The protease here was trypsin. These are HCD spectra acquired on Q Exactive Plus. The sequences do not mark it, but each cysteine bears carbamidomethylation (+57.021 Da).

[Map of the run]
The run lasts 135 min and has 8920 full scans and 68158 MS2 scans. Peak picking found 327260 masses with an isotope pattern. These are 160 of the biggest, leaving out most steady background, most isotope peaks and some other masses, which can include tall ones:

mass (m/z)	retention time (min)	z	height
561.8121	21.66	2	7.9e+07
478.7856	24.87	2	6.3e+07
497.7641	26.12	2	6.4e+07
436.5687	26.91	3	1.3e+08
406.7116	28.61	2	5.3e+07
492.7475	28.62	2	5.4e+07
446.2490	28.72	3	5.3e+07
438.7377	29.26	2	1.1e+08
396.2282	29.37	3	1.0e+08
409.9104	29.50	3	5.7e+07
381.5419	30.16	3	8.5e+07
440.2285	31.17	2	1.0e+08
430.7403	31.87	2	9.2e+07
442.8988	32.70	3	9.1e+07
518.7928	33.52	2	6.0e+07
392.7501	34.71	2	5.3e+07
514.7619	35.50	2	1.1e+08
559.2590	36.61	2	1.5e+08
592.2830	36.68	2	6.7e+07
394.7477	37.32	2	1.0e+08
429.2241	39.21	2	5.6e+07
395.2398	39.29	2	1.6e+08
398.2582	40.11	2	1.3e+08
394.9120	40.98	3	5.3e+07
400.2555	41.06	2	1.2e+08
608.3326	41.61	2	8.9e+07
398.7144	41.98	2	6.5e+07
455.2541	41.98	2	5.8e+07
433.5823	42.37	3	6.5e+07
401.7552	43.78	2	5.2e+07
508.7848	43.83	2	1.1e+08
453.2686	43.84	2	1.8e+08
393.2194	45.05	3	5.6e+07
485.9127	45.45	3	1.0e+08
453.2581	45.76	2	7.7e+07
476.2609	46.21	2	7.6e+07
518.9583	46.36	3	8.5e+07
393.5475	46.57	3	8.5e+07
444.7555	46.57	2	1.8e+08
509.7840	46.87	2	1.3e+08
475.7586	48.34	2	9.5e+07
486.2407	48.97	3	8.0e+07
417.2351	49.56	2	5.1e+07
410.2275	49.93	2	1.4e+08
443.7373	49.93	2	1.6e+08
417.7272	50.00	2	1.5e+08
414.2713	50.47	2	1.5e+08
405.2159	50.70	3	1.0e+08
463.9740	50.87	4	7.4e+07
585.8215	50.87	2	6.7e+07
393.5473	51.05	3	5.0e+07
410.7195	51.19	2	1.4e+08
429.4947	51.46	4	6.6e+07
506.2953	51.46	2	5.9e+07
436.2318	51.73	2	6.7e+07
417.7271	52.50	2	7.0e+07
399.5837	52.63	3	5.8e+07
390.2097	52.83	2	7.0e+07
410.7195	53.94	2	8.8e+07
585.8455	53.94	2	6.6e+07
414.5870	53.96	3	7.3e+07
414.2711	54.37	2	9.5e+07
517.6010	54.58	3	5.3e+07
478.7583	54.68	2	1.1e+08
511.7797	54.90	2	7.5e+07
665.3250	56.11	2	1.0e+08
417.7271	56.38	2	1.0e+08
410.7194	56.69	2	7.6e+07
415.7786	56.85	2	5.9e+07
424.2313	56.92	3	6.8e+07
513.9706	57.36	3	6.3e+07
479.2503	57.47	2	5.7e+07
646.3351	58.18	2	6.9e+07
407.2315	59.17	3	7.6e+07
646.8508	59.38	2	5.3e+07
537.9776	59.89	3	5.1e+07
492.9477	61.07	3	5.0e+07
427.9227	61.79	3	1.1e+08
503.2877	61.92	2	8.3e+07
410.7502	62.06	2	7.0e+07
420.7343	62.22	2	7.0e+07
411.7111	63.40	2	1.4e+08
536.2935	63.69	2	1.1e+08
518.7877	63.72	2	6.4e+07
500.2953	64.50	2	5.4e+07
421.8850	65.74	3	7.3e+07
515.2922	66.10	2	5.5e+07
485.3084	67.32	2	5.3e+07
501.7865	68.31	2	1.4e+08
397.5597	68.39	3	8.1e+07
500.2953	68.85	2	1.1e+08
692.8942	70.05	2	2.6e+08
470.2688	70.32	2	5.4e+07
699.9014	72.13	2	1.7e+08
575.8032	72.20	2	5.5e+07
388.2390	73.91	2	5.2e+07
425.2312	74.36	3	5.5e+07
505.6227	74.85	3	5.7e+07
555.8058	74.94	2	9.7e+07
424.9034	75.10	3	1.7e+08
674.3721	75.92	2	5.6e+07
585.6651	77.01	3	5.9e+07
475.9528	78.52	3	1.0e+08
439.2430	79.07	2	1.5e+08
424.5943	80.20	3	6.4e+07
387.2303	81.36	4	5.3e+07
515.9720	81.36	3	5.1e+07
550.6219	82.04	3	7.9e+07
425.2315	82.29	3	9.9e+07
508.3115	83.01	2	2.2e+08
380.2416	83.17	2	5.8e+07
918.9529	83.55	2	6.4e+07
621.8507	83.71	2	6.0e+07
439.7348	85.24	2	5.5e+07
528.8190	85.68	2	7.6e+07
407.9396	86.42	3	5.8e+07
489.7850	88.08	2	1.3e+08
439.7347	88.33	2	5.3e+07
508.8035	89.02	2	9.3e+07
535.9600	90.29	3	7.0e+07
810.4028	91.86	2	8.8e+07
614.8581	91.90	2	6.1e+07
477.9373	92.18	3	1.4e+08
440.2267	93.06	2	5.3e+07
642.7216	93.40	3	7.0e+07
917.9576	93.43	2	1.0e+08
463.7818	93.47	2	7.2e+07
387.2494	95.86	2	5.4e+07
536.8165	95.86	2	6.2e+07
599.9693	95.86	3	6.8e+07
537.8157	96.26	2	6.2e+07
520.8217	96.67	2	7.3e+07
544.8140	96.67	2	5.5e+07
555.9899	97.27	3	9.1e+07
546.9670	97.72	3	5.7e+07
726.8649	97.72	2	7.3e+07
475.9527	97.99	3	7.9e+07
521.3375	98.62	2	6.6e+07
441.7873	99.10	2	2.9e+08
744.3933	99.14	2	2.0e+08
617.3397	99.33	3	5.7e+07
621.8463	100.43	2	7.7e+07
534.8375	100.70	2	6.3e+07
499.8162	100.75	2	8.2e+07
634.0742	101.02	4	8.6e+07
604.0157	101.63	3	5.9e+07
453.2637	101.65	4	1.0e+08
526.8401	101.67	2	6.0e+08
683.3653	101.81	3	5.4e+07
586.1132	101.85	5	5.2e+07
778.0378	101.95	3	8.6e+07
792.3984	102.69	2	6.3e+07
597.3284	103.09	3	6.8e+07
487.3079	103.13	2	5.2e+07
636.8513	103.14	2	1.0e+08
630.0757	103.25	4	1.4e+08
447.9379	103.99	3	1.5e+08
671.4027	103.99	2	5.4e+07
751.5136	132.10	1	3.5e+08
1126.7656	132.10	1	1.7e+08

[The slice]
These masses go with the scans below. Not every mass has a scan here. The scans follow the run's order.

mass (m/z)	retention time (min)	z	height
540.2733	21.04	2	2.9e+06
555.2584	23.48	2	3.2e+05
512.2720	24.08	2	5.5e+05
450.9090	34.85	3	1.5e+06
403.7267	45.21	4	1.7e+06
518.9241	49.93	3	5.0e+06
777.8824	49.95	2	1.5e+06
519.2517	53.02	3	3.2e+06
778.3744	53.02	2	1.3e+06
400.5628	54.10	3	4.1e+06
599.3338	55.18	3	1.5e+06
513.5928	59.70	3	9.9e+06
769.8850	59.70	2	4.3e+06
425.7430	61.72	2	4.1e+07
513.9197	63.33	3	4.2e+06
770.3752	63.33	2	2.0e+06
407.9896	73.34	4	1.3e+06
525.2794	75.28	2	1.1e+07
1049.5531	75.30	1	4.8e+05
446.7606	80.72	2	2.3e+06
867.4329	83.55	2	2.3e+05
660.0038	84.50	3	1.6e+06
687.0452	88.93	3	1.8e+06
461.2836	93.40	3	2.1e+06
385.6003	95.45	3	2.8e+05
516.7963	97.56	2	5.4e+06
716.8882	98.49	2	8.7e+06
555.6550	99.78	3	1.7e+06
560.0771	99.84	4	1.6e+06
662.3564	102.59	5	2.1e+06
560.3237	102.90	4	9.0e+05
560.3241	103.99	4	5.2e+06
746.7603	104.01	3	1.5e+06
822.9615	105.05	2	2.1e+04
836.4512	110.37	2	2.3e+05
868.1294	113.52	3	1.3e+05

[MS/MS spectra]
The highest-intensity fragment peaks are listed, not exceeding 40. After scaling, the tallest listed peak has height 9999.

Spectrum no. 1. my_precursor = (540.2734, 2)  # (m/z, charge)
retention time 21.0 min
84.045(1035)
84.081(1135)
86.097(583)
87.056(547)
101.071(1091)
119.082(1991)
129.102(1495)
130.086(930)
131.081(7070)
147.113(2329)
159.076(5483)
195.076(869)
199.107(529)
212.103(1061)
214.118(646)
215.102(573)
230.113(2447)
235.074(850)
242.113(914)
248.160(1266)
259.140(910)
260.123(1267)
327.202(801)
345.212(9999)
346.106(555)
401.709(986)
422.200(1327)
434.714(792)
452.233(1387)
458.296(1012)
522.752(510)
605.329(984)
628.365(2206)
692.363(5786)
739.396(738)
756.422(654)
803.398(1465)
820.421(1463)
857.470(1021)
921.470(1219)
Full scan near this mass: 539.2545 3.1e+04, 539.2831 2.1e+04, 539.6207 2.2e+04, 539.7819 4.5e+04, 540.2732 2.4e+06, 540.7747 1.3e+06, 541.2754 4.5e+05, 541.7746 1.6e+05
Ranking:
* SATQSM(ox)IPTK (confident)
Assigned peaks:
imm(Q-NH3) 84.05
imm(K-NH3) 84.08
imm(L/I) 86.10
imm(Q) 101.07
y1-H2O 129.10
y1-NH3 130.09
a2 131.08
y1 147.11
b2 159.08
internal PT 199.11
internal TQ-H2O 212.10
internal TQ 230.11
internal SM(ox) 235.07
b3-H2O 242.11
y2 248.16
b3 260.12
y3-H2O 327.20
y3 345.21
y7-H2O(2+) 401.71
y8-H2O(2+) 452.23
y4 458.30
y5 605.33
y6-CH4SO 628.37
y6 692.36
y7-CH4SO 756.42
y7-NH3 803.40
y7 820.42
y8-CH4SO 857.47
y8 921.47

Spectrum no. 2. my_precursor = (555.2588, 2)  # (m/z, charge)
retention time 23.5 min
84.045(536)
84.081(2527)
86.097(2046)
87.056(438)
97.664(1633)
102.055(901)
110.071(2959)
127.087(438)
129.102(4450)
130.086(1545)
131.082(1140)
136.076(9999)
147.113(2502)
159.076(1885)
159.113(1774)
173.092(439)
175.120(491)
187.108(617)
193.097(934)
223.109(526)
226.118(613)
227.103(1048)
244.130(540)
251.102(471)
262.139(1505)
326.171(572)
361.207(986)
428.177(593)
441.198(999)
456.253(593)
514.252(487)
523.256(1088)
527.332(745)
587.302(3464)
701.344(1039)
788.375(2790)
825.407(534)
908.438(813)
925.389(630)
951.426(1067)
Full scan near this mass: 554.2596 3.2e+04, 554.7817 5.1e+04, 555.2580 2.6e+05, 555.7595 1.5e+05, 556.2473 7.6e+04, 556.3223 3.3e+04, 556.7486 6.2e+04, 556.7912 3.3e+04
Ranking:
* TGYSNPEVDK (confident)
Assigned peaks:
imm(E-H2O) 84.05
imm(K-NH3) 84.08
imm(N) 87.06
imm(E) 102.06
y1-H2O 129.10
y1-NH3 130.09
a2 131.08
imm(Y) 136.08
y1 147.11
b2 159.08
internal YS-CO 223.11
internal PE 227.10
y2-H2O 244.13
internal YS 251.10
y2 262.14
internal PEV 326.17
y3 361.21
internal SNPE 428.18
internal PEVD 441.20
y5 587.30
y6 701.34
y7 788.38

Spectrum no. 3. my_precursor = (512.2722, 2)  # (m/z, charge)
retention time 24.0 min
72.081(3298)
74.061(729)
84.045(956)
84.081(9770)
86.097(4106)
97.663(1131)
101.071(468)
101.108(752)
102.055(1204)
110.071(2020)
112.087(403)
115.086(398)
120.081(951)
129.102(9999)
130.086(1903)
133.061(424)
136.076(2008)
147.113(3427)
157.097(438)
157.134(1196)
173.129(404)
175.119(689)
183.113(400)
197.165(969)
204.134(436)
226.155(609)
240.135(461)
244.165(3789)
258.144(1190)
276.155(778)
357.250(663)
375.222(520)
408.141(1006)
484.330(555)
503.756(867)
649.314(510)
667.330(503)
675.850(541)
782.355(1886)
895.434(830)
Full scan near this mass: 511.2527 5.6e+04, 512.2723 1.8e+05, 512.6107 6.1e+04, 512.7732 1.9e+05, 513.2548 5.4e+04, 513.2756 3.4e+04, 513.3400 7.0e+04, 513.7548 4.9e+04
Ranking:
* KIDEYVEK (confident)
Assigned peaks:
imm(V) 72.08
imm(E-H2O) 84.05
imm(K-NH3) 84.08
imm(L/I) 86.10
a1 101.11
imm(E) 102.06
y1-H2O 129.10
y1-NH3 130.09
imm(Y) 136.08
y1 147.11
y2-H2O 258.14
y2 276.16
y3 375.22
internal DEY 408.14
prec-NH3(2+) 503.76
b5 649.31
y5 667.33
y6 782.36
y7 895.43

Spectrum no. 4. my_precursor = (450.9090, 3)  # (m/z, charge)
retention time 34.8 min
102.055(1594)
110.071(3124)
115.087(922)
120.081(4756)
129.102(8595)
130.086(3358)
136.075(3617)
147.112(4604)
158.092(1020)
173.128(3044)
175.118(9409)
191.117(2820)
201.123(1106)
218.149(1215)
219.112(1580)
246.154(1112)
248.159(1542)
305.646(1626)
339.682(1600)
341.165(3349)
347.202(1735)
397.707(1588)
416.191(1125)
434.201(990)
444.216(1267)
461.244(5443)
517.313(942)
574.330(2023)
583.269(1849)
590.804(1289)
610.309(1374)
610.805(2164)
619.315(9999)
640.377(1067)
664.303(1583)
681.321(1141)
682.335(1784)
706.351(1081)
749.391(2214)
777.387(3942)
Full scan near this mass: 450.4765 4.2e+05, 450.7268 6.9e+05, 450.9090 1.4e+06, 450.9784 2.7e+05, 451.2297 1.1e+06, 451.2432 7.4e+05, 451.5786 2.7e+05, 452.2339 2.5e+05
Ranking:
* IGSREYALNTAR (confident)
Assigned peaks:
imm(E) 102.06
imm(Y) 136.08
y1-NH3 158.09
y1 175.12
y2 246.15
y3 347.20
y4-NH3 444.22
y4 461.24
y5 574.33
y10(2+) 590.80
y11-H2O(2+) 610.31
y11-NH3(2+) 610.81
y11(2+) 619.32
b6 706.35
a7 749.39
b7 777.39

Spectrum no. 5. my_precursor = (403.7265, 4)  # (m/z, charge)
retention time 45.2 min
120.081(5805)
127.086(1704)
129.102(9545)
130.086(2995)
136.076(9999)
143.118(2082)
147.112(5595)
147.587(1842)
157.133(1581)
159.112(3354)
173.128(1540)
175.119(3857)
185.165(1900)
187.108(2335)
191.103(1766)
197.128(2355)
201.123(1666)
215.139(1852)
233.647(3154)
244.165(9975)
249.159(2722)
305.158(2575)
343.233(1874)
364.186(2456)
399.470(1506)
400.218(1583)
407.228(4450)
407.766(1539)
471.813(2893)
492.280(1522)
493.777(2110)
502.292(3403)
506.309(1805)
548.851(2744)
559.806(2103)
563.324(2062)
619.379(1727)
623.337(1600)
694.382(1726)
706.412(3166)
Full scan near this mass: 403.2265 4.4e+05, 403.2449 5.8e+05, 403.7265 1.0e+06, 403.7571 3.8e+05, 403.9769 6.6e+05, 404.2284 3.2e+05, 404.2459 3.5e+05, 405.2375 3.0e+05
Ranking:
* HRSIDQNVRFLAR (confident)
Assigned peaks:
imm(F) 120.08
b2(2+) 147.59
y1 175.12
b3(2+) 191.10
b5(2+) 305.16
prec-NH3(4+) 399.47
y12(3+) 492.28
y8-NH3(2+) 493.78
y8(2+) 502.29
y4 506.31
y9(2+) 559.81

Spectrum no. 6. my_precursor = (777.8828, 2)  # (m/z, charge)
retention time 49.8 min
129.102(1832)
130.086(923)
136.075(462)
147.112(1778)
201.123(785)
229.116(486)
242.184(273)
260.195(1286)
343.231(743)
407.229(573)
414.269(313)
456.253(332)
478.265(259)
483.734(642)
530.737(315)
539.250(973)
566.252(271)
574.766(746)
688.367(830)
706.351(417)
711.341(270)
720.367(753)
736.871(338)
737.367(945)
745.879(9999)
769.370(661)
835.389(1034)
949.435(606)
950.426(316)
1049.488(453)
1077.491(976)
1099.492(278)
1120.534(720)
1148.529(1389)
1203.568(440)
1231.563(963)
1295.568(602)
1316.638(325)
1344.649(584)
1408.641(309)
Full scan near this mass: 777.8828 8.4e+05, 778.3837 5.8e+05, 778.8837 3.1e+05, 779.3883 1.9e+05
Ranking:
* DLARSYENQAM(ox)LK (confident)
Assigned peaks:
y1-H2O 129.10
y1-NH3 130.09
imm(Y) 136.08
y1 147.11
a2 201.12
b2 229.12
y2-H2O 242.18
y2 260.20
y3-CH4SO 343.23
y3 407.23
y4-CH4SO 414.27
b4 456.25
y4 478.27
b9-NH3(2+) 530.74
b9(2+) 539.25
b10-NH3(2+) 566.25
b10(2+) 574.77
b6 706.35
y6 720.37
prec-CH4SO(2+) 745.88
prec-NH3(2+) 769.37
b7 835.39
b8 949.44
a9 1049.49
b9 1077.49
y9 1099.49
a10 1120.53
b10 1148.53
b11-CH4SO 1231.56
b11 1295.57
b12-CH4SO 1344.65
b12 1408.64

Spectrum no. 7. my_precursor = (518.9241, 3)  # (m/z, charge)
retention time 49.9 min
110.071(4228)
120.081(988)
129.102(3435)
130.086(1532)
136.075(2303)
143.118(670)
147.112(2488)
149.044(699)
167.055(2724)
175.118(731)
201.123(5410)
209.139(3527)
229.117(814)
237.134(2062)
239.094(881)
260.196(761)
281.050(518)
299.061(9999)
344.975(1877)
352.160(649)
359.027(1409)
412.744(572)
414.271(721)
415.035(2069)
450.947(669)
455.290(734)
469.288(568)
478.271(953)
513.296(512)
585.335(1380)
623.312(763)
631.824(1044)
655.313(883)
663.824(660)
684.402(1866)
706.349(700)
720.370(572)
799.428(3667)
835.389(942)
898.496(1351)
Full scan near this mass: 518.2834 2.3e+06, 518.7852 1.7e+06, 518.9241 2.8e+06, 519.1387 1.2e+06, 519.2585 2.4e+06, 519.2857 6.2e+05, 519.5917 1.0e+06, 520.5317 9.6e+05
The same neutral mass as scan 6, in a different charge state and at about the same time. The peaks in common include scan 6's b2, b6, b7, y1, y2, y4 and y6.
Ranking:
* DLARSYENQAM(ox)LK (confident)
Assigned peaks:
y1-H2O 129.10
y1-NH3 130.09
imm(Y) 136.08
y1 147.11
a2 201.12
b2 229.12
y2 260.20
y4-CH4SO 414.27
y4 478.27
y11-CH4SO(2+) 631.82
y11-NH3(2+) 655.31
y11(2+) 663.82
b6 706.35
y6 720.37
b7 835.39
Likely co-fragmented peptide: HVDVPELAR (2+), giving y1 175.12, b2 237.13, b3 352.16, y5 585.34, y6 684.40, y7 799.43, y8 898.50

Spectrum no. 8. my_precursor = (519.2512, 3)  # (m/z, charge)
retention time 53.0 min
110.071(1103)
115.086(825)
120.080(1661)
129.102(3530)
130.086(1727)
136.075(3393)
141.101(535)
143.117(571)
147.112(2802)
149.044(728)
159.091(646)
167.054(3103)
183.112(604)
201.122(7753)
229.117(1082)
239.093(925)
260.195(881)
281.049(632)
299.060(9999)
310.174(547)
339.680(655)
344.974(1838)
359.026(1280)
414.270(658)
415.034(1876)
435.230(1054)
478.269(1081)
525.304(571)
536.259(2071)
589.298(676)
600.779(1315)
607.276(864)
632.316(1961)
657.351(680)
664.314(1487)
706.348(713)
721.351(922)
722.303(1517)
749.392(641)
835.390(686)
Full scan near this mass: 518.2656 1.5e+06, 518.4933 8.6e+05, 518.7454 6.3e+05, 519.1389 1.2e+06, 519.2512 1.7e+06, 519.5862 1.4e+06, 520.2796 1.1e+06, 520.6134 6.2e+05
Compared with scan 6, the neutral mass is about 0.98 Da heavier. Recurring here: that scan's b2, b6, b7, y1, y2 and y4. Moved by the same mass: that scan's y6 to 721.35.
Ranking:
* DLARSYEN(deam)QAM(ox)LK (tentative)
* DLARSYENQ(deam)AM(ox)LK (doubtful)
Assigned peaks (first sequence):
y1-H2O 129.10
y1-NH3 130.09
imm(Y) 136.08
y1 147.11
a2 201.12
b2 229.12
y2 260.20
y4-CH4SO 414.27
y4 478.27
y5-NH3 589.30
y11-CH4SO(2+) 632.32
y6-CH4SO 657.35
y11(2+) 664.31
b6 706.35
y6 721.35
b7 835.39

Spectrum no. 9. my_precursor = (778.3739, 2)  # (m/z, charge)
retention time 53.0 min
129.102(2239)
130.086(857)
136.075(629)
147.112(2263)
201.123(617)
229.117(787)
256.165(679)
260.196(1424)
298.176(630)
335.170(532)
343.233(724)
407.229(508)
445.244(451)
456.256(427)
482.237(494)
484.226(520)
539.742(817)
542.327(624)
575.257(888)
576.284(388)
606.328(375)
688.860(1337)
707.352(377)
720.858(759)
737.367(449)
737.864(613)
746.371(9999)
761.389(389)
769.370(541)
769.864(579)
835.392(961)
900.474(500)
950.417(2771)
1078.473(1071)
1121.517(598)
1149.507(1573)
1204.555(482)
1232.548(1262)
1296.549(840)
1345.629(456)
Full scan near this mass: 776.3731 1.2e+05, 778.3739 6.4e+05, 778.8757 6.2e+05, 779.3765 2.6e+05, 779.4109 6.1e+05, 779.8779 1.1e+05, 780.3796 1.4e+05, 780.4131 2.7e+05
Against scan 6, the neutral mass is about 0.98 Da heavier. Shared peaks include that scan's b2, b4, b7, y1, y2 and y3. Moved by the same mass, divided by the ion's charge: scan 6's b8 to 950.42, b9 to 1078.47, b9(2+) to 539.74, b10 to 1149.51, b10(2+) to 575.26.
Ranking:
* DLARSYEN(deam)QAM(ox)LK (confident)
Assigned peaks:
y1-H2O 129.10
y1-NH3 130.09
imm(Y) 136.08
y1 147.11
a2 201.12
b2 229.12
y2 260.20
y3-CH4SO 343.23
y3 407.23
b4 456.26
b9(2+) 539.74
y5-CH4SO 542.33
b10(2+) 575.26
y5 606.33
y12-CH4SO(2+) 688.86
y12(2+) 720.86
prec-CH4SO(2+) 746.37
prec-H2O(2+) 769.37
prec-NH3(2+) 769.86
b7 835.39
b8 950.42
b9 1078.47
a10 1121.52
b10 1149.51
b11-CH4SO 1232.55
b11 1296.55
b12-CH4SO 1345.63

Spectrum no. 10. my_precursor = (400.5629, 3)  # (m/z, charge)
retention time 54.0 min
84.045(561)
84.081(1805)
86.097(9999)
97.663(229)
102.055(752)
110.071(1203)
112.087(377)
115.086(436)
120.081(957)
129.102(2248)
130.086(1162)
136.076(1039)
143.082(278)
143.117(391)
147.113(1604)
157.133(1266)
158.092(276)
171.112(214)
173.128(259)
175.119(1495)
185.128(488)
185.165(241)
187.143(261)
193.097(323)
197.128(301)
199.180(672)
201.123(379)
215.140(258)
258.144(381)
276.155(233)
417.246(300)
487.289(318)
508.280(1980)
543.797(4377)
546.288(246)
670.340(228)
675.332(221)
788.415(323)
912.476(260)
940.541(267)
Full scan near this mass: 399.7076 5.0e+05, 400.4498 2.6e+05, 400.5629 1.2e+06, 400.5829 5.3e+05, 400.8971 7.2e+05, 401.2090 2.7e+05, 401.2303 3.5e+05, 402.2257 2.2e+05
Ranking:
* LAARLEELER (confident)
Assigned peaks:
imm(E-H2O) 84.05
imm(L/I) 86.10
imm(E) 102.06
imm(R-NH3) 112.09
internal AA-CO 115.09
internal AA 143.08
a2 157.13
y1-NH3 158.09
y1 175.12
b2 185.13
y3 417.25
y8(2+) 508.28
y9(2+) 543.80
y4 546.29
y5 675.33
y6 788.42

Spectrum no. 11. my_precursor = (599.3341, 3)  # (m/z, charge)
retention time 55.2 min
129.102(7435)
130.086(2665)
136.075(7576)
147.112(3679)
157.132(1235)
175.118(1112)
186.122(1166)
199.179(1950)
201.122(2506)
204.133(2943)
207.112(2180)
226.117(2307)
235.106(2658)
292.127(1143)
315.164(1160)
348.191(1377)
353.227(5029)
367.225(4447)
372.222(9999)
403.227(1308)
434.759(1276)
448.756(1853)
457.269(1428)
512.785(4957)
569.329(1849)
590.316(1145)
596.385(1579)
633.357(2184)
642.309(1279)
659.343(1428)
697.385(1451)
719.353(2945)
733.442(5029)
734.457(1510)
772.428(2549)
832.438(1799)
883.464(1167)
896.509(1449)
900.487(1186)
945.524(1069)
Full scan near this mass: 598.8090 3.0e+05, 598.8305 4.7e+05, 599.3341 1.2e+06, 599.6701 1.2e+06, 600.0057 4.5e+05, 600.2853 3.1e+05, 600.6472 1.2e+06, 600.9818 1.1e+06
Ranking:
* GVLRGLHYQIQQAQGK (confident)
Assigned peaks:
a2 129.10
y1-NH3 130.09
imm(Y) 136.08
y1 147.11
y2-H2O 186.12
y2 204.13
internal YQ 292.13
y3-NH3 315.16
b7(2+) 367.23
y4 403.23
b8(2+) 448.76
b9(2+) 512.79
b10(2+) 569.33
b6 596.39
b11(2+) 633.36
y6 659.34
b12(2+) 697.39
b7 733.44
y7 772.43
y8-NH3 883.46
b8 896.51
y8 900.49

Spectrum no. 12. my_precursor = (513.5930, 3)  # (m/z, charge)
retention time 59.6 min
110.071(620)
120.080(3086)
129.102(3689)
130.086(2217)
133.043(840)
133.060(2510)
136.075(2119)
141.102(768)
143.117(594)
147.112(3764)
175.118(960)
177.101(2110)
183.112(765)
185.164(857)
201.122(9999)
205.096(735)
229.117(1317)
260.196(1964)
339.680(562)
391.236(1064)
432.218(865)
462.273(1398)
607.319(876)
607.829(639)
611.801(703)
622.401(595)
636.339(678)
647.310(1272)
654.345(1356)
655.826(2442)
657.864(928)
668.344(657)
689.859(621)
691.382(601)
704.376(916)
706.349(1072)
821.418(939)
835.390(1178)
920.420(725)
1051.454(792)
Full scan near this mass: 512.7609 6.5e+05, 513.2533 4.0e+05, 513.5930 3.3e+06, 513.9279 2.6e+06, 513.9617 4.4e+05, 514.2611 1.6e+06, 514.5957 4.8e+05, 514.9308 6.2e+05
Relative to scan 7, this peptide measures about 15.99 Da lighter. The peaks in common include scan 7's b2, b6, b7, y1 and y2. Moved by the same mass, divided by the ion's charge: that scan's y4 to 462.27, y6 to 704.38, y11(2+) to 655.83.
Ranking:
* DLARSYENQAMLK (confident)
Assigned peaks:
y1-H2O 129.10
y1-NH3 130.09
imm(Y) 136.08
y1 147.11
a2 201.12
b2 229.12
y2 260.20
y3 391.24
y4 462.27
y10-NH3(2+) 611.80
y11-NH3(2+) 647.31
y11(2+) 655.83
y6 704.38
b6 706.35
b7 835.39

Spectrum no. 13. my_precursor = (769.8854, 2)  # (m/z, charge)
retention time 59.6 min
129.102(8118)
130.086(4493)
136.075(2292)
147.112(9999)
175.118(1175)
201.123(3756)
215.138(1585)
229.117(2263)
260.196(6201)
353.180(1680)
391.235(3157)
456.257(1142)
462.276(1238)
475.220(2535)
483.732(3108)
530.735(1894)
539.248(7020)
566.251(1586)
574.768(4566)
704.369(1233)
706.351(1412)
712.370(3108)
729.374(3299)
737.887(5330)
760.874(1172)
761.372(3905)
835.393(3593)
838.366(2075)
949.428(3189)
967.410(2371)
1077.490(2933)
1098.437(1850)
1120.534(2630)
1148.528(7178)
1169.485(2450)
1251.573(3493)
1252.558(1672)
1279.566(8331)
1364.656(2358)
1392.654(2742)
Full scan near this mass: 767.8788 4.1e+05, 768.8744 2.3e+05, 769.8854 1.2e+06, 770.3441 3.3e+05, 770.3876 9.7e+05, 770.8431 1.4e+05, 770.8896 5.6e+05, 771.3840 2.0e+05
Same neutral mass as scan 12, at another charge and at about the same time. Recurring here: that scan's b2, b6, b7, y1, y2, y3, y4 and y6.
Ranking:
* DLARSYENQAMLK (confident)
Assigned peaks:
y1-H2O 129.10
y1-NH3 130.09
imm(Y) 136.08
y1 147.11
a2 201.12
b2 229.12
y2 260.20
y3 391.24
b4 456.26
y4 462.28
b8(2+) 475.22
b9-NH3(2+) 530.74
b9(2+) 539.25
b10-NH3(2+) 566.25
b10(2+) 574.77
y6 704.37
b6 706.35
y12(2+) 712.37
prec-H2O(2+) 760.87
prec-NH3(2+) 761.37
b7 835.39
b8 949.43
b9 1077.49
a10 1120.53
b10 1148.53
a11 1251.57
b11 1279.57
a12 1364.66
b12 1392.65

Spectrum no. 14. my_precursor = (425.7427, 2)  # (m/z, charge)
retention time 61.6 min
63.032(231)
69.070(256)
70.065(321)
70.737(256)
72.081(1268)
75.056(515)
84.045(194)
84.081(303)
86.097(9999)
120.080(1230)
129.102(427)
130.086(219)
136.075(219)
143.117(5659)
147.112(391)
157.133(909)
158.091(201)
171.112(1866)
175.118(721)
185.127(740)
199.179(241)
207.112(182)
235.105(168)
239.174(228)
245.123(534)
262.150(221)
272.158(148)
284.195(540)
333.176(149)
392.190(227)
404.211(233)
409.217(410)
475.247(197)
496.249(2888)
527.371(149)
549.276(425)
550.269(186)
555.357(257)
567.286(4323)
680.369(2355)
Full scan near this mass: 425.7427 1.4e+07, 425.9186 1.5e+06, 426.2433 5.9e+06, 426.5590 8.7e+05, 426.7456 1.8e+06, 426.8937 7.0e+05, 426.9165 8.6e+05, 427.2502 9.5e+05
Ranking:
* GIIASFSR (tentative)
* GLIASFSR (tentative)
Assigned peaks (first sequence):
imm(L/I) 86.10
imm(F) 120.08
a2 143.12
internal IA-CO 157.13
y1-NH3 158.09
b2 171.11
y1 175.12
internal IA 185.13
internal SF-CO 207.11
internal SF 235.11
y2-NH3 245.12
y2 262.15
internal IAS 272.16
b3 284.20
y3-NH3 392.19
y3 409.22
y4 496.25
y5-H2O 549.28
y5 567.29
y6 680.37

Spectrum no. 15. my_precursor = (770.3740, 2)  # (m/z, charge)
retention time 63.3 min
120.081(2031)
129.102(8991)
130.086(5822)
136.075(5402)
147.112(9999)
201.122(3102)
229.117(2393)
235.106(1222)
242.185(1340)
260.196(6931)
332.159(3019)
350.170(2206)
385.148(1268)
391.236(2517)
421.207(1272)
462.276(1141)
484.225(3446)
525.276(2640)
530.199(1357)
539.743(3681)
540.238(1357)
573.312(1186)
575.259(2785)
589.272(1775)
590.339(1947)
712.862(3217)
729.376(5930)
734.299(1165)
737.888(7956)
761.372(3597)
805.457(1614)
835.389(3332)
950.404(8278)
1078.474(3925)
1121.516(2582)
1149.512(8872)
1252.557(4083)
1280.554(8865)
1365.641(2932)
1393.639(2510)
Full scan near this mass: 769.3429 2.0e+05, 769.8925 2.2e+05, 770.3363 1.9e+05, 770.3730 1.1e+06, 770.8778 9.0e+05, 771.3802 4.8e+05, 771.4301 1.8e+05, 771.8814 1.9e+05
Compared with scan 12, the neutral mass is about 0.98 Da heavier. Recurring here: that scan's b2, b7, y1, y2, y3 and y4.
Ranking:
* DLARSYEN(deam)QAMLK (confident)
Assigned peaks:
y1-H2O 129.10
y1-NH3 130.09
imm(Y) 136.08
y1 147.11
a2 201.12
b2 229.12
y2-H2O 242.19
y2 260.20
y3 391.24
y4 462.28
b5-H2O 525.28
b9(2+) 539.74
b10(2+) 575.26
y12(2+) 712.86
prec-H2O(2+) 761.37
b7 835.39
b9 1078.47
a10 1121.52
b10 1149.51
a11 1252.56
b11 1280.55
a12 1365.64
b12 1393.64

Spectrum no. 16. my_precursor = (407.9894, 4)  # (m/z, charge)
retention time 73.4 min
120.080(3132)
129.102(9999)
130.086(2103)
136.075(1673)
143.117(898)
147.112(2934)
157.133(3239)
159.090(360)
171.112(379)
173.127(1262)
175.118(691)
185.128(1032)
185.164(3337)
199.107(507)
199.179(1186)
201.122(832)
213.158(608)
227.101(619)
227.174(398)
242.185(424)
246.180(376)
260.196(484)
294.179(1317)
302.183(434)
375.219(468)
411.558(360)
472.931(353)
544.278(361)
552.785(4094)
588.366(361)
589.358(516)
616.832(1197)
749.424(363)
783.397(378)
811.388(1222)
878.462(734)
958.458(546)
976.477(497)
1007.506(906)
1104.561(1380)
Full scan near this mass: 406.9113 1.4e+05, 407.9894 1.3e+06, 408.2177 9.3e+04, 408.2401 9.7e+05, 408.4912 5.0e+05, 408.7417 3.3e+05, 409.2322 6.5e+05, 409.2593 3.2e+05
Ranking:
* VIAIKPEEVRAEFK (confident)
Assigned peaks:
imm(F) 120.08
y1-H2O 129.10
y1-NH3 130.09
y1 147.11
internal IA-CO 157.13
internal IA 185.13
a2 185.16
internal PE-CO 199.11
b2 213.16
internal PE 227.10
internal IK 242.19
y2 294.18
y6(2+) 375.22
y10(3+) 411.56
y12(3+) 472.93
y9(2+) 552.79
y10(2+) 616.83
y6 749.42
y7 878.46
y8 1007.51
y9 1104.56

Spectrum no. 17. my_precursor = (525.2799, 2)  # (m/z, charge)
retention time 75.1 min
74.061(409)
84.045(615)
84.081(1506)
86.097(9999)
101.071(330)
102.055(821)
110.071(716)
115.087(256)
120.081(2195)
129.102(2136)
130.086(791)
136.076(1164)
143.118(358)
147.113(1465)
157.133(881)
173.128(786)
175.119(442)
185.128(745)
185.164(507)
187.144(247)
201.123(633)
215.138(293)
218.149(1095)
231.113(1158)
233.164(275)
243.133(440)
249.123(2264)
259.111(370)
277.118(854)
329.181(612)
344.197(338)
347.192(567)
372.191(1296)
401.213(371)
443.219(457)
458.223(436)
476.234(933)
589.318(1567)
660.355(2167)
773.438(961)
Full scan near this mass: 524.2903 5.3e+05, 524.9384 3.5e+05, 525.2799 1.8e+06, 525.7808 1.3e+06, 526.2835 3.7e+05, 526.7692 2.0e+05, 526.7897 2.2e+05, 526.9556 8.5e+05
Ranking:
* EFLALEEAK (confident)
Assigned peaks:
imm(E-H2O) 84.05
imm(K-NH3) 84.08
imm(L/I) 86.10
a1 102.06
imm(F) 120.08
y1-H2O 129.10
y1-NH3 130.09
y1 147.11
internal LA-CO 157.13
internal LA 185.13
y2-NH3 201.12
internal LE-CO 215.14
y2 218.15
internal LE 243.13
a2 249.12
b2 277.12
y3-H2O 329.18
y3 347.19
b3-H2O 372.19
y4-H2O 458.22
y4 476.23
y5 589.32
y6 660.36
y7 773.44

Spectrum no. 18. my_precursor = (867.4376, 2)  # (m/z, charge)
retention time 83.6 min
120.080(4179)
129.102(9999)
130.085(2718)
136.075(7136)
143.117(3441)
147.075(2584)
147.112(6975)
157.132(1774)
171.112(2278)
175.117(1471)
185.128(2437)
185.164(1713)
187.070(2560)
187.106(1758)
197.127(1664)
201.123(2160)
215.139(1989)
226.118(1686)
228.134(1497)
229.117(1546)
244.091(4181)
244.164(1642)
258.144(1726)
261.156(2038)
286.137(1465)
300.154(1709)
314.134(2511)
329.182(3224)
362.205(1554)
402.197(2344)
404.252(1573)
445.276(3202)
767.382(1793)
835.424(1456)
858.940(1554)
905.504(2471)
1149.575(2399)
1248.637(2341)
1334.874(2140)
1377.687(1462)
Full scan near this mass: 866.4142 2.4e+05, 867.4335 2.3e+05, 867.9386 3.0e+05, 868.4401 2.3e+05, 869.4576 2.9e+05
Ranking:
* GEGIQ(deam)VDEPTYVAINK (leaning)
* GEGIQVDEPTYVAINK via the M+1 peak (doubtful)
Assigned peaks (first sequence):
y1-H2O 129.10
y1-NH3 130.09
imm(Y) 136.08
y1 147.11
b2 187.07
b3 244.09
y2 261.16
internal EGI 300.15
y4 445.28
y8 905.50
y10 1149.58
y11 1248.64
y12 1377.69

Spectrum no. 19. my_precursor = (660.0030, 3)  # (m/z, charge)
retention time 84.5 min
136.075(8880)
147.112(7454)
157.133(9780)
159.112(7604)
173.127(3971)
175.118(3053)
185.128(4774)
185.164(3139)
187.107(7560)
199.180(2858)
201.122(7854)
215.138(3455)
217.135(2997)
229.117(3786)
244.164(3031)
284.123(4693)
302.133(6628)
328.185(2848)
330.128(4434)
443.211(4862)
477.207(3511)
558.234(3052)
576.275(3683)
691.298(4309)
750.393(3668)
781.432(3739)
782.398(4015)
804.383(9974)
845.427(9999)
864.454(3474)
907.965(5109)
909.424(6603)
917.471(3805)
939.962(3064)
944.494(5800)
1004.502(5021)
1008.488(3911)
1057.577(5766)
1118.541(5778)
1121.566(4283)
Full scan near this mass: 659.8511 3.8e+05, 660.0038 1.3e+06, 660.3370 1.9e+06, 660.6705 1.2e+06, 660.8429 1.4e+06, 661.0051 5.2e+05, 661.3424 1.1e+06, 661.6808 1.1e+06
Ranking:
* VSDIDDVILVGGM(ox)TRM(ox)PK (confident)
Assigned peaks:
y1 147.11
a2 159.11
b2 187.11
y2 244.16
b3-H2O 284.12
b3 302.13
internal DVI 328.19
internal DDV 330.13
internal IDDV 443.21
y14-CH4SO(2+) 750.39
y14(2+) 782.40
y8-CH4SO 845.43
y17-CH4SO(2+) 907.97
y8 909.42
y17(2+) 939.96
y9-CH4SO 944.49
y9 1008.49
y10-CH4SO 1057.58
y10 1121.57

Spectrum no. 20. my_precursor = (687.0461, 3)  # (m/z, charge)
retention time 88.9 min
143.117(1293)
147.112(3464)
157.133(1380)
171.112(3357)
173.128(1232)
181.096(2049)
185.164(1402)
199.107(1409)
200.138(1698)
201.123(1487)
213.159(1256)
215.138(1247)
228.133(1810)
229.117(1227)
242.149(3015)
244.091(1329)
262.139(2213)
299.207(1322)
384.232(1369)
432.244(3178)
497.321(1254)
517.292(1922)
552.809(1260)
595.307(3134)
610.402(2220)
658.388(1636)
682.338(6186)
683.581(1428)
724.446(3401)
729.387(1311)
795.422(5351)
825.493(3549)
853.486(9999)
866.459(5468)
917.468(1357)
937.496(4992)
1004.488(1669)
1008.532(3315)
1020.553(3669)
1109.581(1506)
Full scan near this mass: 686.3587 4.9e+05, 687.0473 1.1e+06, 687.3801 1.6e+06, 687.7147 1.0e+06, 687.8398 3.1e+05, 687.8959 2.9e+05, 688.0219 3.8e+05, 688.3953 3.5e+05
Ranking:
* VQRIINEPTAAALSYGLDK (confident)
Assigned peaks:
internal GL-CO 143.12
y1 147.11
internal GL 171.11
internal LS-CO 173.13
internal PT-H2O 181.10
internal PT 199.11
a2 200.14
internal LS 201.12
b2 228.13
internal LD 229.12
internal NE 244.09
y2 262.14
b3 384.23
y4 432.24
b4 497.32
b9-H2O(2+) 517.29
b10-H2O(2+) 552.81
y5 595.31
b5 610.40
y6 682.34
b6 724.45
y7 795.42
a7 825.49
b7 853.49
y8 866.46
y9 937.50
y10 1008.53
y11 1109.58

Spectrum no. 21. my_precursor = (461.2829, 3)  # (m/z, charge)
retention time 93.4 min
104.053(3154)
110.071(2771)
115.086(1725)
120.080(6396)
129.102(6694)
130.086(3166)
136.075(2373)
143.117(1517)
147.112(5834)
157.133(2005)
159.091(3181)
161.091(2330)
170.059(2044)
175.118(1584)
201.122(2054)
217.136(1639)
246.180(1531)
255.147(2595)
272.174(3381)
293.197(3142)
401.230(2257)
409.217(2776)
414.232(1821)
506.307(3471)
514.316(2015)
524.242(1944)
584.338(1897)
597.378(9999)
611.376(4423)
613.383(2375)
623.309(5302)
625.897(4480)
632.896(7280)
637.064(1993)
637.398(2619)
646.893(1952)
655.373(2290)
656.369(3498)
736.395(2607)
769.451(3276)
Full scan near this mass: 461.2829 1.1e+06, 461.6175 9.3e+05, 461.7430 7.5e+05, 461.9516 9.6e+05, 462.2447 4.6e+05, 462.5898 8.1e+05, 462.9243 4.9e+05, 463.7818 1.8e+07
Ranking:
* MLRIVLERPLAA (confident)
Assigned peaks:
imm(M) 104.05
y2 161.09
b3(2+) 201.12
a2 217.14
b3 401.23
b8(2+) 506.31
b4 514.32
b10(2+) 611.38
b5 613.38
y11(2+) 625.90
b11(2+) 646.89
y6 656.37
y7 769.45

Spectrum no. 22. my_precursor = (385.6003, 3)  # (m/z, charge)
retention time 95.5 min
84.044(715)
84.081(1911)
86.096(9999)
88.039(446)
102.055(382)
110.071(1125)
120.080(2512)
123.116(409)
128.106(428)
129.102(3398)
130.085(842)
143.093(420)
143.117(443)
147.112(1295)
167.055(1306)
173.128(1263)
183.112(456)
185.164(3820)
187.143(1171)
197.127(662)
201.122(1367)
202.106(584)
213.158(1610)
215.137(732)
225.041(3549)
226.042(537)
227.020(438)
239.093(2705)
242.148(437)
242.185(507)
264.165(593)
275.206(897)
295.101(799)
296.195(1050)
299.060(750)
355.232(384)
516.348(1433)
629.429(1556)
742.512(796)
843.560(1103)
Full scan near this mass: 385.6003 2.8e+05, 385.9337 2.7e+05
Ranking:
* VLVTLLGALKK (confident)
Assigned peaks:
imm(K-NH3) 84.08
imm(L/I) 86.10
y1-H2O 129.10
y1-NH3 130.09
y1 147.11
internal VT-CO 173.13
internal VT-H2O 183.11
a2 185.16
internal TL-CO 187.14
internal TL-H2O 197.13
internal VT 201.12
b2 213.16
internal TL 215.14
internal LGA 242.15
internal LK 242.19
y2 275.21
internal LLGA 355.23
y5 516.35
y6 629.43
y7 742.51
y8 843.56

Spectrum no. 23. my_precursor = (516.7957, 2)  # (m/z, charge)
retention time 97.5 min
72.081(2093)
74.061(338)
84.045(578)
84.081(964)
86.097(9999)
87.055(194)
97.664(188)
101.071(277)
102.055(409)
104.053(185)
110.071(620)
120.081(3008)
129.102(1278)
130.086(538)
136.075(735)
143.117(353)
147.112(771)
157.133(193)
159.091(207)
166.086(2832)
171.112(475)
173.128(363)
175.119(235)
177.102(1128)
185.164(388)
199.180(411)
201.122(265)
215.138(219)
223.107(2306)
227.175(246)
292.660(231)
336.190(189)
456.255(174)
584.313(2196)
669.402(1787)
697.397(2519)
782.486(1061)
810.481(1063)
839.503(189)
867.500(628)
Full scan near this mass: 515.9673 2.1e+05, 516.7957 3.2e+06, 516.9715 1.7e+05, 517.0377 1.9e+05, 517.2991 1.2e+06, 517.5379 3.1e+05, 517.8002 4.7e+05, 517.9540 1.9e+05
Ranking:
* ERVAQILGF (confident)
Assigned peaks:
imm(V) 72.08
imm(E-H2O) 84.05
imm(L/I) 86.10
imm(Q) 101.07
a1 102.06
imm(F) 120.08
internal VA-CO 143.12
y1 166.09
internal VA 171.11
internal IL-CO 199.18
y2 223.11
internal IL 227.18
b5(2+) 292.66
y3 336.19
b4 456.26
b5 584.31
a6 669.40
b6 697.40
a7 782.49
b7 810.48
a8 839.50
b8 867.50

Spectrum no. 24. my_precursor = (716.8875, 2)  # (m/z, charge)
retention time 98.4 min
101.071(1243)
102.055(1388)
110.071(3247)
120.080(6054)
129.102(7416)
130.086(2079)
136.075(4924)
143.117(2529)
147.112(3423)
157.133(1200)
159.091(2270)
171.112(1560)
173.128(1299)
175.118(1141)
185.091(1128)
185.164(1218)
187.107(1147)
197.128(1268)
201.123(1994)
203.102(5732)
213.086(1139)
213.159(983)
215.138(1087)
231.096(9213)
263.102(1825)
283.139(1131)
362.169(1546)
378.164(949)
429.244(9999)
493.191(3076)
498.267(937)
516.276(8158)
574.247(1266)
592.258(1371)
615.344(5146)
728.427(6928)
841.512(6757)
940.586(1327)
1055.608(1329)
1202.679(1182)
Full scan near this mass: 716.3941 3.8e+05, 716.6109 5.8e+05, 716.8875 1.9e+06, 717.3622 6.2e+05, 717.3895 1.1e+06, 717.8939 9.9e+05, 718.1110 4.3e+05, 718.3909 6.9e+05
Ranking:
* TEFDVILVSPGGAK (confident)
Assigned peaks:
imm(E) 102.06
imm(F) 120.08
y1-H2O 129.10
y1-NH3 130.09
y1 147.11
internal SP 185.09
internal VI-CO 185.16
internal VS 187.11
y2-NH3 201.12
a2 203.10
b2-H2O 213.09
internal VI 213.16
b2 231.10
internal FD 263.10
internal PGGA 283.14
internal FDV 362.17
b3 378.16
y5 429.24
b4 493.19
y6-H2O 498.27
y6 516.28
b5-H2O 574.25
b5 592.26
y7 615.34
y8 728.43
y9 841.51
y10 940.59
y11 1055.61
y12 1202.68

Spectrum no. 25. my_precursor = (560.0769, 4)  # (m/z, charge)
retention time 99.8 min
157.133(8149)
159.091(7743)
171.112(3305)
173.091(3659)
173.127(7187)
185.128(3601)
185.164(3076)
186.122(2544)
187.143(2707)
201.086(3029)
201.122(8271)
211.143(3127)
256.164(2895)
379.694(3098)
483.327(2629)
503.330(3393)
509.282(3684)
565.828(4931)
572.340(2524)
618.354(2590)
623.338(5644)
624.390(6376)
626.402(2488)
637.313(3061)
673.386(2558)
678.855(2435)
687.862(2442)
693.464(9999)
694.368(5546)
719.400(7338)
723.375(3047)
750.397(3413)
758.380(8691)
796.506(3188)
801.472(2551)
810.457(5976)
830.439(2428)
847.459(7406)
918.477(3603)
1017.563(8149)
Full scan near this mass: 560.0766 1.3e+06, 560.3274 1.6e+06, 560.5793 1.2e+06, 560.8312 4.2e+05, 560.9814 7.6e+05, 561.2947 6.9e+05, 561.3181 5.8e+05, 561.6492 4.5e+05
Ranking:
* ALGKLPLVAEDLGLQTDSLRK (confident)
Assigned peaks:
a2 157.13
internal LG 171.11
internal AE-CO 173.09
internal SL-CO 173.13
b2 185.13
internal GK 186.12
internal AE 201.09
internal SL 201.12
internal LP 211.14
b5 483.33
y4 503.33
y9(2+) 509.28
y10(2+) 565.83
y5 618.35
y11(2+) 623.34
y12-H2O(2+) 678.86
y12(2+) 687.86
b7 693.46
y6 719.40
y13(2+) 723.38
b16-H2O(2+) 801.47
y7-NH3 830.44
y7 847.46
y9 1017.56

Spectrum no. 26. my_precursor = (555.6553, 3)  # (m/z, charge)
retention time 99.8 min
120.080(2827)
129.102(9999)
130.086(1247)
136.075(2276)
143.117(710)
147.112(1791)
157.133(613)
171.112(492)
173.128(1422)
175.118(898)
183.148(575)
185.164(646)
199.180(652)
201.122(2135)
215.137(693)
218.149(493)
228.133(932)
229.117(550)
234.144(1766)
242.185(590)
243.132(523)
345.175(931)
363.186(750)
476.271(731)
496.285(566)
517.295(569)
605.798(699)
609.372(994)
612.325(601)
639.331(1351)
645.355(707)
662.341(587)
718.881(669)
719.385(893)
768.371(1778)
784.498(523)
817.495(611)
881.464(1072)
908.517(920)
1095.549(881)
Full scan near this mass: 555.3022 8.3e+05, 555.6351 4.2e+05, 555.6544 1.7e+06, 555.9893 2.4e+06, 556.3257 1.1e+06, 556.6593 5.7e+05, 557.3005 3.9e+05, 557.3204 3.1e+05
Ranking:
* IKTVKDVIEYIESK (confident)
Assigned peaks:
y1-H2O 129.10
y1-NH3 130.09
imm(Y) 136.08
y1 147.11
y2 234.14
b2 242.19
y3-H2O 345.18
y3 363.19
y4 476.27
y10(2+) 612.33
y5 639.33
y6 768.37
b7 784.50
y7 881.46
y9 1095.55

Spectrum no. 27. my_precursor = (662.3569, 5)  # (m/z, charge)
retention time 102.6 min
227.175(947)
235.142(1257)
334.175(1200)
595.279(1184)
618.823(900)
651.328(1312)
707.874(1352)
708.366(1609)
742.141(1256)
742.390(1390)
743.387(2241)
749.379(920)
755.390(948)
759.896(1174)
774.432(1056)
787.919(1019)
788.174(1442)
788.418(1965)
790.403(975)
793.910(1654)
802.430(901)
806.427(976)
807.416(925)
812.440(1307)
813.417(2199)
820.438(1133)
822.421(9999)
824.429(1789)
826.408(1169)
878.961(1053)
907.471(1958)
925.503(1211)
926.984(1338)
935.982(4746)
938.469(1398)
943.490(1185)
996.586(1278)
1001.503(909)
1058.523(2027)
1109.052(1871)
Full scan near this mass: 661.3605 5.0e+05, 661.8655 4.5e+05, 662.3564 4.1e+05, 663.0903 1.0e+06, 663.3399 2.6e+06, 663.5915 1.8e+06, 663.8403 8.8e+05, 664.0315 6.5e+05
Ranking:
* SALAHDLKPILCIGEKLEEREAGTTNDVVK via the M+1 peak (doubtful)
* SALAHDLKPILCIGEKLEEREAGTTN(deam)DVVK (doubtful)
Assigned peaks (first sequence):
b6 595.28
y12-NH3(2+) 651.33
b7 708.37
y22(3+) 824.43

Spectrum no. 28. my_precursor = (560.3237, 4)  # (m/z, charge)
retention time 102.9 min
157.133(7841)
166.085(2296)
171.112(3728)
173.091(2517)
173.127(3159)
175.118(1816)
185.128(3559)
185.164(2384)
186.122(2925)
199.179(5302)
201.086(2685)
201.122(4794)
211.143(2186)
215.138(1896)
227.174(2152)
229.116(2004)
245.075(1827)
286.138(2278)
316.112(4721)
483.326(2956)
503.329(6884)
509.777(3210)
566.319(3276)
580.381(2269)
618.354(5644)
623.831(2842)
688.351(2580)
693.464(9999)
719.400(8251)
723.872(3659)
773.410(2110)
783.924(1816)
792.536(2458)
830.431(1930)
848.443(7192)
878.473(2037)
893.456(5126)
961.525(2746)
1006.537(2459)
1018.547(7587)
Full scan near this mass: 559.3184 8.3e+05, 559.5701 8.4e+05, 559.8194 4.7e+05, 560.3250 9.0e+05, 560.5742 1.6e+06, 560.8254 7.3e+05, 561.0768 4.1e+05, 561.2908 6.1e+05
Compared with scan 25, this peptide measures about 0.99 Da heavier. Recurring here: scan 25's b2, b5, b7, y4, y5 and y6. Moved by the same mass, divided by the ion's charge: that scan's y7 to 848.44, y9 to 1018.55, y9(2+) to 509.78, y10(2+) to 566.32, y11(2+) to 623.83.
Ranking:
* ALGKLPLVAEDLGLQ(deam)TDSLRK (confident)
Assigned peaks:
a2 157.13
internal LG 171.11
internal AE-CO 173.09
internal SL-CO 173.13
b2 185.13
internal GK 186.12
internal AE 201.09
internal SL 201.12
internal LP 211.14
internal DL 229.12
internal ED 245.08
internal DLG 286.14
internal AED 316.11
b5 483.33
y4 503.33
y9(2+) 509.78
y10(2+) 566.32
b6 580.38
y5 618.35
y11(2+) 623.83
y12(2+) 688.35
b7 693.46
y6 719.40
y13(2+) 723.87
y14(2+) 773.41
b8 792.54
y7-H2O 830.43
y7 848.44
y16(2+) 878.47
y8 961.53
y9 1018.55

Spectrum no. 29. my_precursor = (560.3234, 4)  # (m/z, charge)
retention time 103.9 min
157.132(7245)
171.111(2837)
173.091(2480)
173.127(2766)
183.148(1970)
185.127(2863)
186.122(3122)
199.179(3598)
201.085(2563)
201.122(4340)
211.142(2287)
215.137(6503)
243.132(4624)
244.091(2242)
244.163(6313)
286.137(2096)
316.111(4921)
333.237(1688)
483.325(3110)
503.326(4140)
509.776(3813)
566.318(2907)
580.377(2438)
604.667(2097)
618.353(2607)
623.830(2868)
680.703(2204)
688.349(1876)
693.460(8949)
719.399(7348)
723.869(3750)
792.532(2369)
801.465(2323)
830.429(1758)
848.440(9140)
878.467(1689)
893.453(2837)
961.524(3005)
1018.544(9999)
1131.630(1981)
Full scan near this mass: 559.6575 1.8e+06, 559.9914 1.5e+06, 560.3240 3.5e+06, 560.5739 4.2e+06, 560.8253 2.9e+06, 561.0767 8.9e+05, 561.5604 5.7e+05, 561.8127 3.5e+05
The same precursor as scan 28. Shared peaks include scan 28's y8, y9, y9(2+), y10(2+), y11(2+), y12(2+), y13(2+) and y16(2+).
Ranking:
* ALGKLPLVAEDLGLQ(deam)TDSLRK (confident)
Assigned peaks:
a2 157.13
internal LG 171.11
internal AE-CO 173.09
internal SL-CO 173.13
internal LP-CO 183.15
b2 185.13
internal GK 186.12
internal AE 201.09
internal SL 201.12
internal LP 211.14
internal LQ(deam)-CO 215.14
internal LQ(deam) 243.13
internal DLG 286.14
internal AED 316.11
b5 483.33
y4 503.33
y9(2+) 509.78
y10(2+) 566.32
b6 580.38
y5 618.35
y11(2+) 623.83
y12(2+) 688.35
b7 693.46
y6 719.40
y13(2+) 723.87
b8 792.53
y7-H2O 830.43
y7 848.44
y16(2+) 878.47
y8 961.52
y9 1018.54
y10 1131.63

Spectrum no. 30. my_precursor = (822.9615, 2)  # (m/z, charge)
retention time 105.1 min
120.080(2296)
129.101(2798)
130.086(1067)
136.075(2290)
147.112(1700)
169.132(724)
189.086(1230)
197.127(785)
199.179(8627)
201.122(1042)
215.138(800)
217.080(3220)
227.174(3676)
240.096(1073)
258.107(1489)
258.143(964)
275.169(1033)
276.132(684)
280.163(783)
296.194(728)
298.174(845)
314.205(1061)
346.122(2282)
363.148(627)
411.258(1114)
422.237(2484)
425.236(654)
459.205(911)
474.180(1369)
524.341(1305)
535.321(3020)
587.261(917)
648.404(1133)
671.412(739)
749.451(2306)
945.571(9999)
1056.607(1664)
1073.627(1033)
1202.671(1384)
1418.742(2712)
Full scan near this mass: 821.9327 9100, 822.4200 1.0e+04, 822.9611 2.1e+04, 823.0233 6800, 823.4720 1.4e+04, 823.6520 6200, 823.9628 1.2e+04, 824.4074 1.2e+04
Ranking:
* LISEEQPVTILFQK (confident)
Assigned peaks:
imm(F) 120.08
y1-H2O 129.10
y1-NH3 130.09
y1 147.11
internal PV-CO 169.13
internal SE-CO 189.09
internal PV 197.13
a2 199.18
internal IS 201.12
internal TI 215.14
internal SE 217.08
b2 227.17
internal EQ-H2O 240.10
internal EQ 258.11
y2-NH3 258.14
y2 275.17
internal FQ 276.13
internal PVT-H2O 280.16
b3-H2O 296.19
internal PVT 298.17
b3 314.21
internal SEE 346.12
internal PVTI 411.26
y3 422.24
b4-H2O 425.24
internal ISEE 459.21
internal SEEQ 474.18
internal PVTIL 524.34
y4 535.32
y5 648.40
internal PVTILF 671.41
y6 749.45
y8 945.57
y9-NH3 1056.61
y9 1073.63
y10 1202.67
y12 1418.74

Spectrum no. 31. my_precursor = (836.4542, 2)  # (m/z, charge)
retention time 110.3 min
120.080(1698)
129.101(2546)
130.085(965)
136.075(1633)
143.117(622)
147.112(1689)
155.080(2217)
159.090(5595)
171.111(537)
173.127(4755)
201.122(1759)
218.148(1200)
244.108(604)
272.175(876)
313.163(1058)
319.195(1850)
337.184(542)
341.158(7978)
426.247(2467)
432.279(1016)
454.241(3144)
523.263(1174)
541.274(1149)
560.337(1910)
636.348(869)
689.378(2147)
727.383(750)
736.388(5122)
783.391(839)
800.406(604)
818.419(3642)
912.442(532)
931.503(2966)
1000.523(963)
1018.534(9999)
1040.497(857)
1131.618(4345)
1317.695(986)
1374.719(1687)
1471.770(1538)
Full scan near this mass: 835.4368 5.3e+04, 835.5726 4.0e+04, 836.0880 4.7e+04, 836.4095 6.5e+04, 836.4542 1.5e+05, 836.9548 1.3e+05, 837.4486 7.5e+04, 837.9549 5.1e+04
Ranking:
* TVPGWLSLEEGALTAK (confident)
Assigned peaks:
y1-H2O 129.10
y1-NH3 130.09
y1 147.11
internal PG 155.08
imm(W) 159.09
a2 173.13
b2 201.12
y2 218.15
internal GW 244.11
y3 319.20
b4-H2O 337.18
internal PGW 341.16
y4 432.28
internal PGWL 454.24
b5-H2O 523.26
b5 541.27
y6 560.34
b6-H2O 636.35
y7 689.38
y14-H2O(2+) 727.38
y14(2+) 736.39
y8-H2O 800.41
y8 818.42
y9 931.50
y10-H2O 1000.52
y10 1018.53
y11 1131.62
y12 1317.70
y13 1374.72
y14 1471.77

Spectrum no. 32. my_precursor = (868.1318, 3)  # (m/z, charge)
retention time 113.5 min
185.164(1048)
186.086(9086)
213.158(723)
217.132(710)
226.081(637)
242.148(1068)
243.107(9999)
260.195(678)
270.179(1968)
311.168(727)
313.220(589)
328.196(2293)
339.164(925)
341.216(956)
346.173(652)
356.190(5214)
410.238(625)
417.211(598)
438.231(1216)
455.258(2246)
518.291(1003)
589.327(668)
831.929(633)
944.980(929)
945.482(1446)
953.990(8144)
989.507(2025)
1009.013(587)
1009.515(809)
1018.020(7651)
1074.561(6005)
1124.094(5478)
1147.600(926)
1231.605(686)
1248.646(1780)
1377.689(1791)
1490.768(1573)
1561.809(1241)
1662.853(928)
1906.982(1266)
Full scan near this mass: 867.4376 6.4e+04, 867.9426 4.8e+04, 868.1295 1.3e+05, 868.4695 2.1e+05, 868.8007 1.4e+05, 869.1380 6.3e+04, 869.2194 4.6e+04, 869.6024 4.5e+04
Ranking:
* NAGIVIGAPFTALETATRETAGSNIK (confident)
Assigned peaks:
internal IV-CO 185.16
b2 186.09
internal IV 213.16
b3-NH3 226.08
internal AGI 242.15
b3 243.11
y2 260.20
internal GIV 270.18
a4 328.20
b4-NH3 339.16
internal AGIV 341.22
internal PFT 346.17
b4 356.19
internal APFT 417.21
b5-NH3 438.23
b5 455.26
y5 518.29
y6 589.33
y16(2+) 831.93
y18-H2O(2+) 944.98
y18-NH3(2+) 945.48
y18(2+) 953.99
y19(2+) 989.51
y20-H2O(2+) 1009.01
y20-NH3(2+) 1009.52
y20(2+) 1018.02
y21(2+) 1074.56
y22(2+) 1124.09
y11 1147.60
y12 1248.65
y13 1377.69
y14 1490.77
y15 1561.81
y16 1662.85
y18 1906.98

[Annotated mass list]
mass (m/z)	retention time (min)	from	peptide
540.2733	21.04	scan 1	SATQSM(ox)IPTK
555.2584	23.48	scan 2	TGYSNPEVDK
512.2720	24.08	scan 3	KIDEYVEK
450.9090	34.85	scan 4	IGSREYALNTAR
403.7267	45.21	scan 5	HRSIDQNVRFLAR
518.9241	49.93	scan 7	DLARSYENQAM(ox)LK
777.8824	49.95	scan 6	DLARSYENQAM(ox)LK
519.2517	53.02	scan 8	DLARSYEN(deam)QAM(ox)LK (site uncertain)
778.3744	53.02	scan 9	DLARSYEN(deam)QAM(ox)LK
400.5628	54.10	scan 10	LAARLEELER
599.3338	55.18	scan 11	GVLRGLHYQIQQAQGK
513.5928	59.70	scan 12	DLARSYENQAMLK
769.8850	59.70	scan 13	DLARSYENQAMLK
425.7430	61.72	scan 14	GIIASFSR (I or L uncertain)
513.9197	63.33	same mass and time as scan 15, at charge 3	DLARSYEN(deam)QAMLK
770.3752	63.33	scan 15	DLARSYEN(deam)QAMLK
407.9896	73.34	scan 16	VIAIKPEEVRAEFK
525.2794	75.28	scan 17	EFLALEEAK
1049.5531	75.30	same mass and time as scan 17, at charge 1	EFLALEEAK
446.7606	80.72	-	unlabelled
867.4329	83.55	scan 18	GEGIQ(deam)VDEPTYVAINK (uncertain)
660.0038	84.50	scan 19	VSDIDDVILVGGM(ox)TRM(ox)PK
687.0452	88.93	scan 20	VQRIINEPTAAALSYGLDK
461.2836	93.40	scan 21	MLRIVLERPLAA
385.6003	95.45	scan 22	VLVTLLGALKK
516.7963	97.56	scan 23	ERVAQILGF
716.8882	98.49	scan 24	TEFDVILVSPGGAK
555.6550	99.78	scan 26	IKTVKDVIEYIESK
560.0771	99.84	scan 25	ALGKLPLVAEDLGLQTDSLRK
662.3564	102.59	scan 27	SALAHDLKPILCIGEKLEEREAGTTNDVVK via the M+1 peak (only a guess)
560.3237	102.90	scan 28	ALGKLPLVAEDLGLQ(deam)TDSLRK
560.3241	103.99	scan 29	ALGKLPLVAEDLGLQ(deam)TDSLRK
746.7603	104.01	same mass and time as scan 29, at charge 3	ALGKLPLVAEDLGLQ(deam)TDSLRK
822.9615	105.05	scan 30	LISEEQPVTILFQK
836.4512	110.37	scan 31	TVPGWLSLEEGALTAK
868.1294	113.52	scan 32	NAGIVIGAPFTALETATRETAGSNIK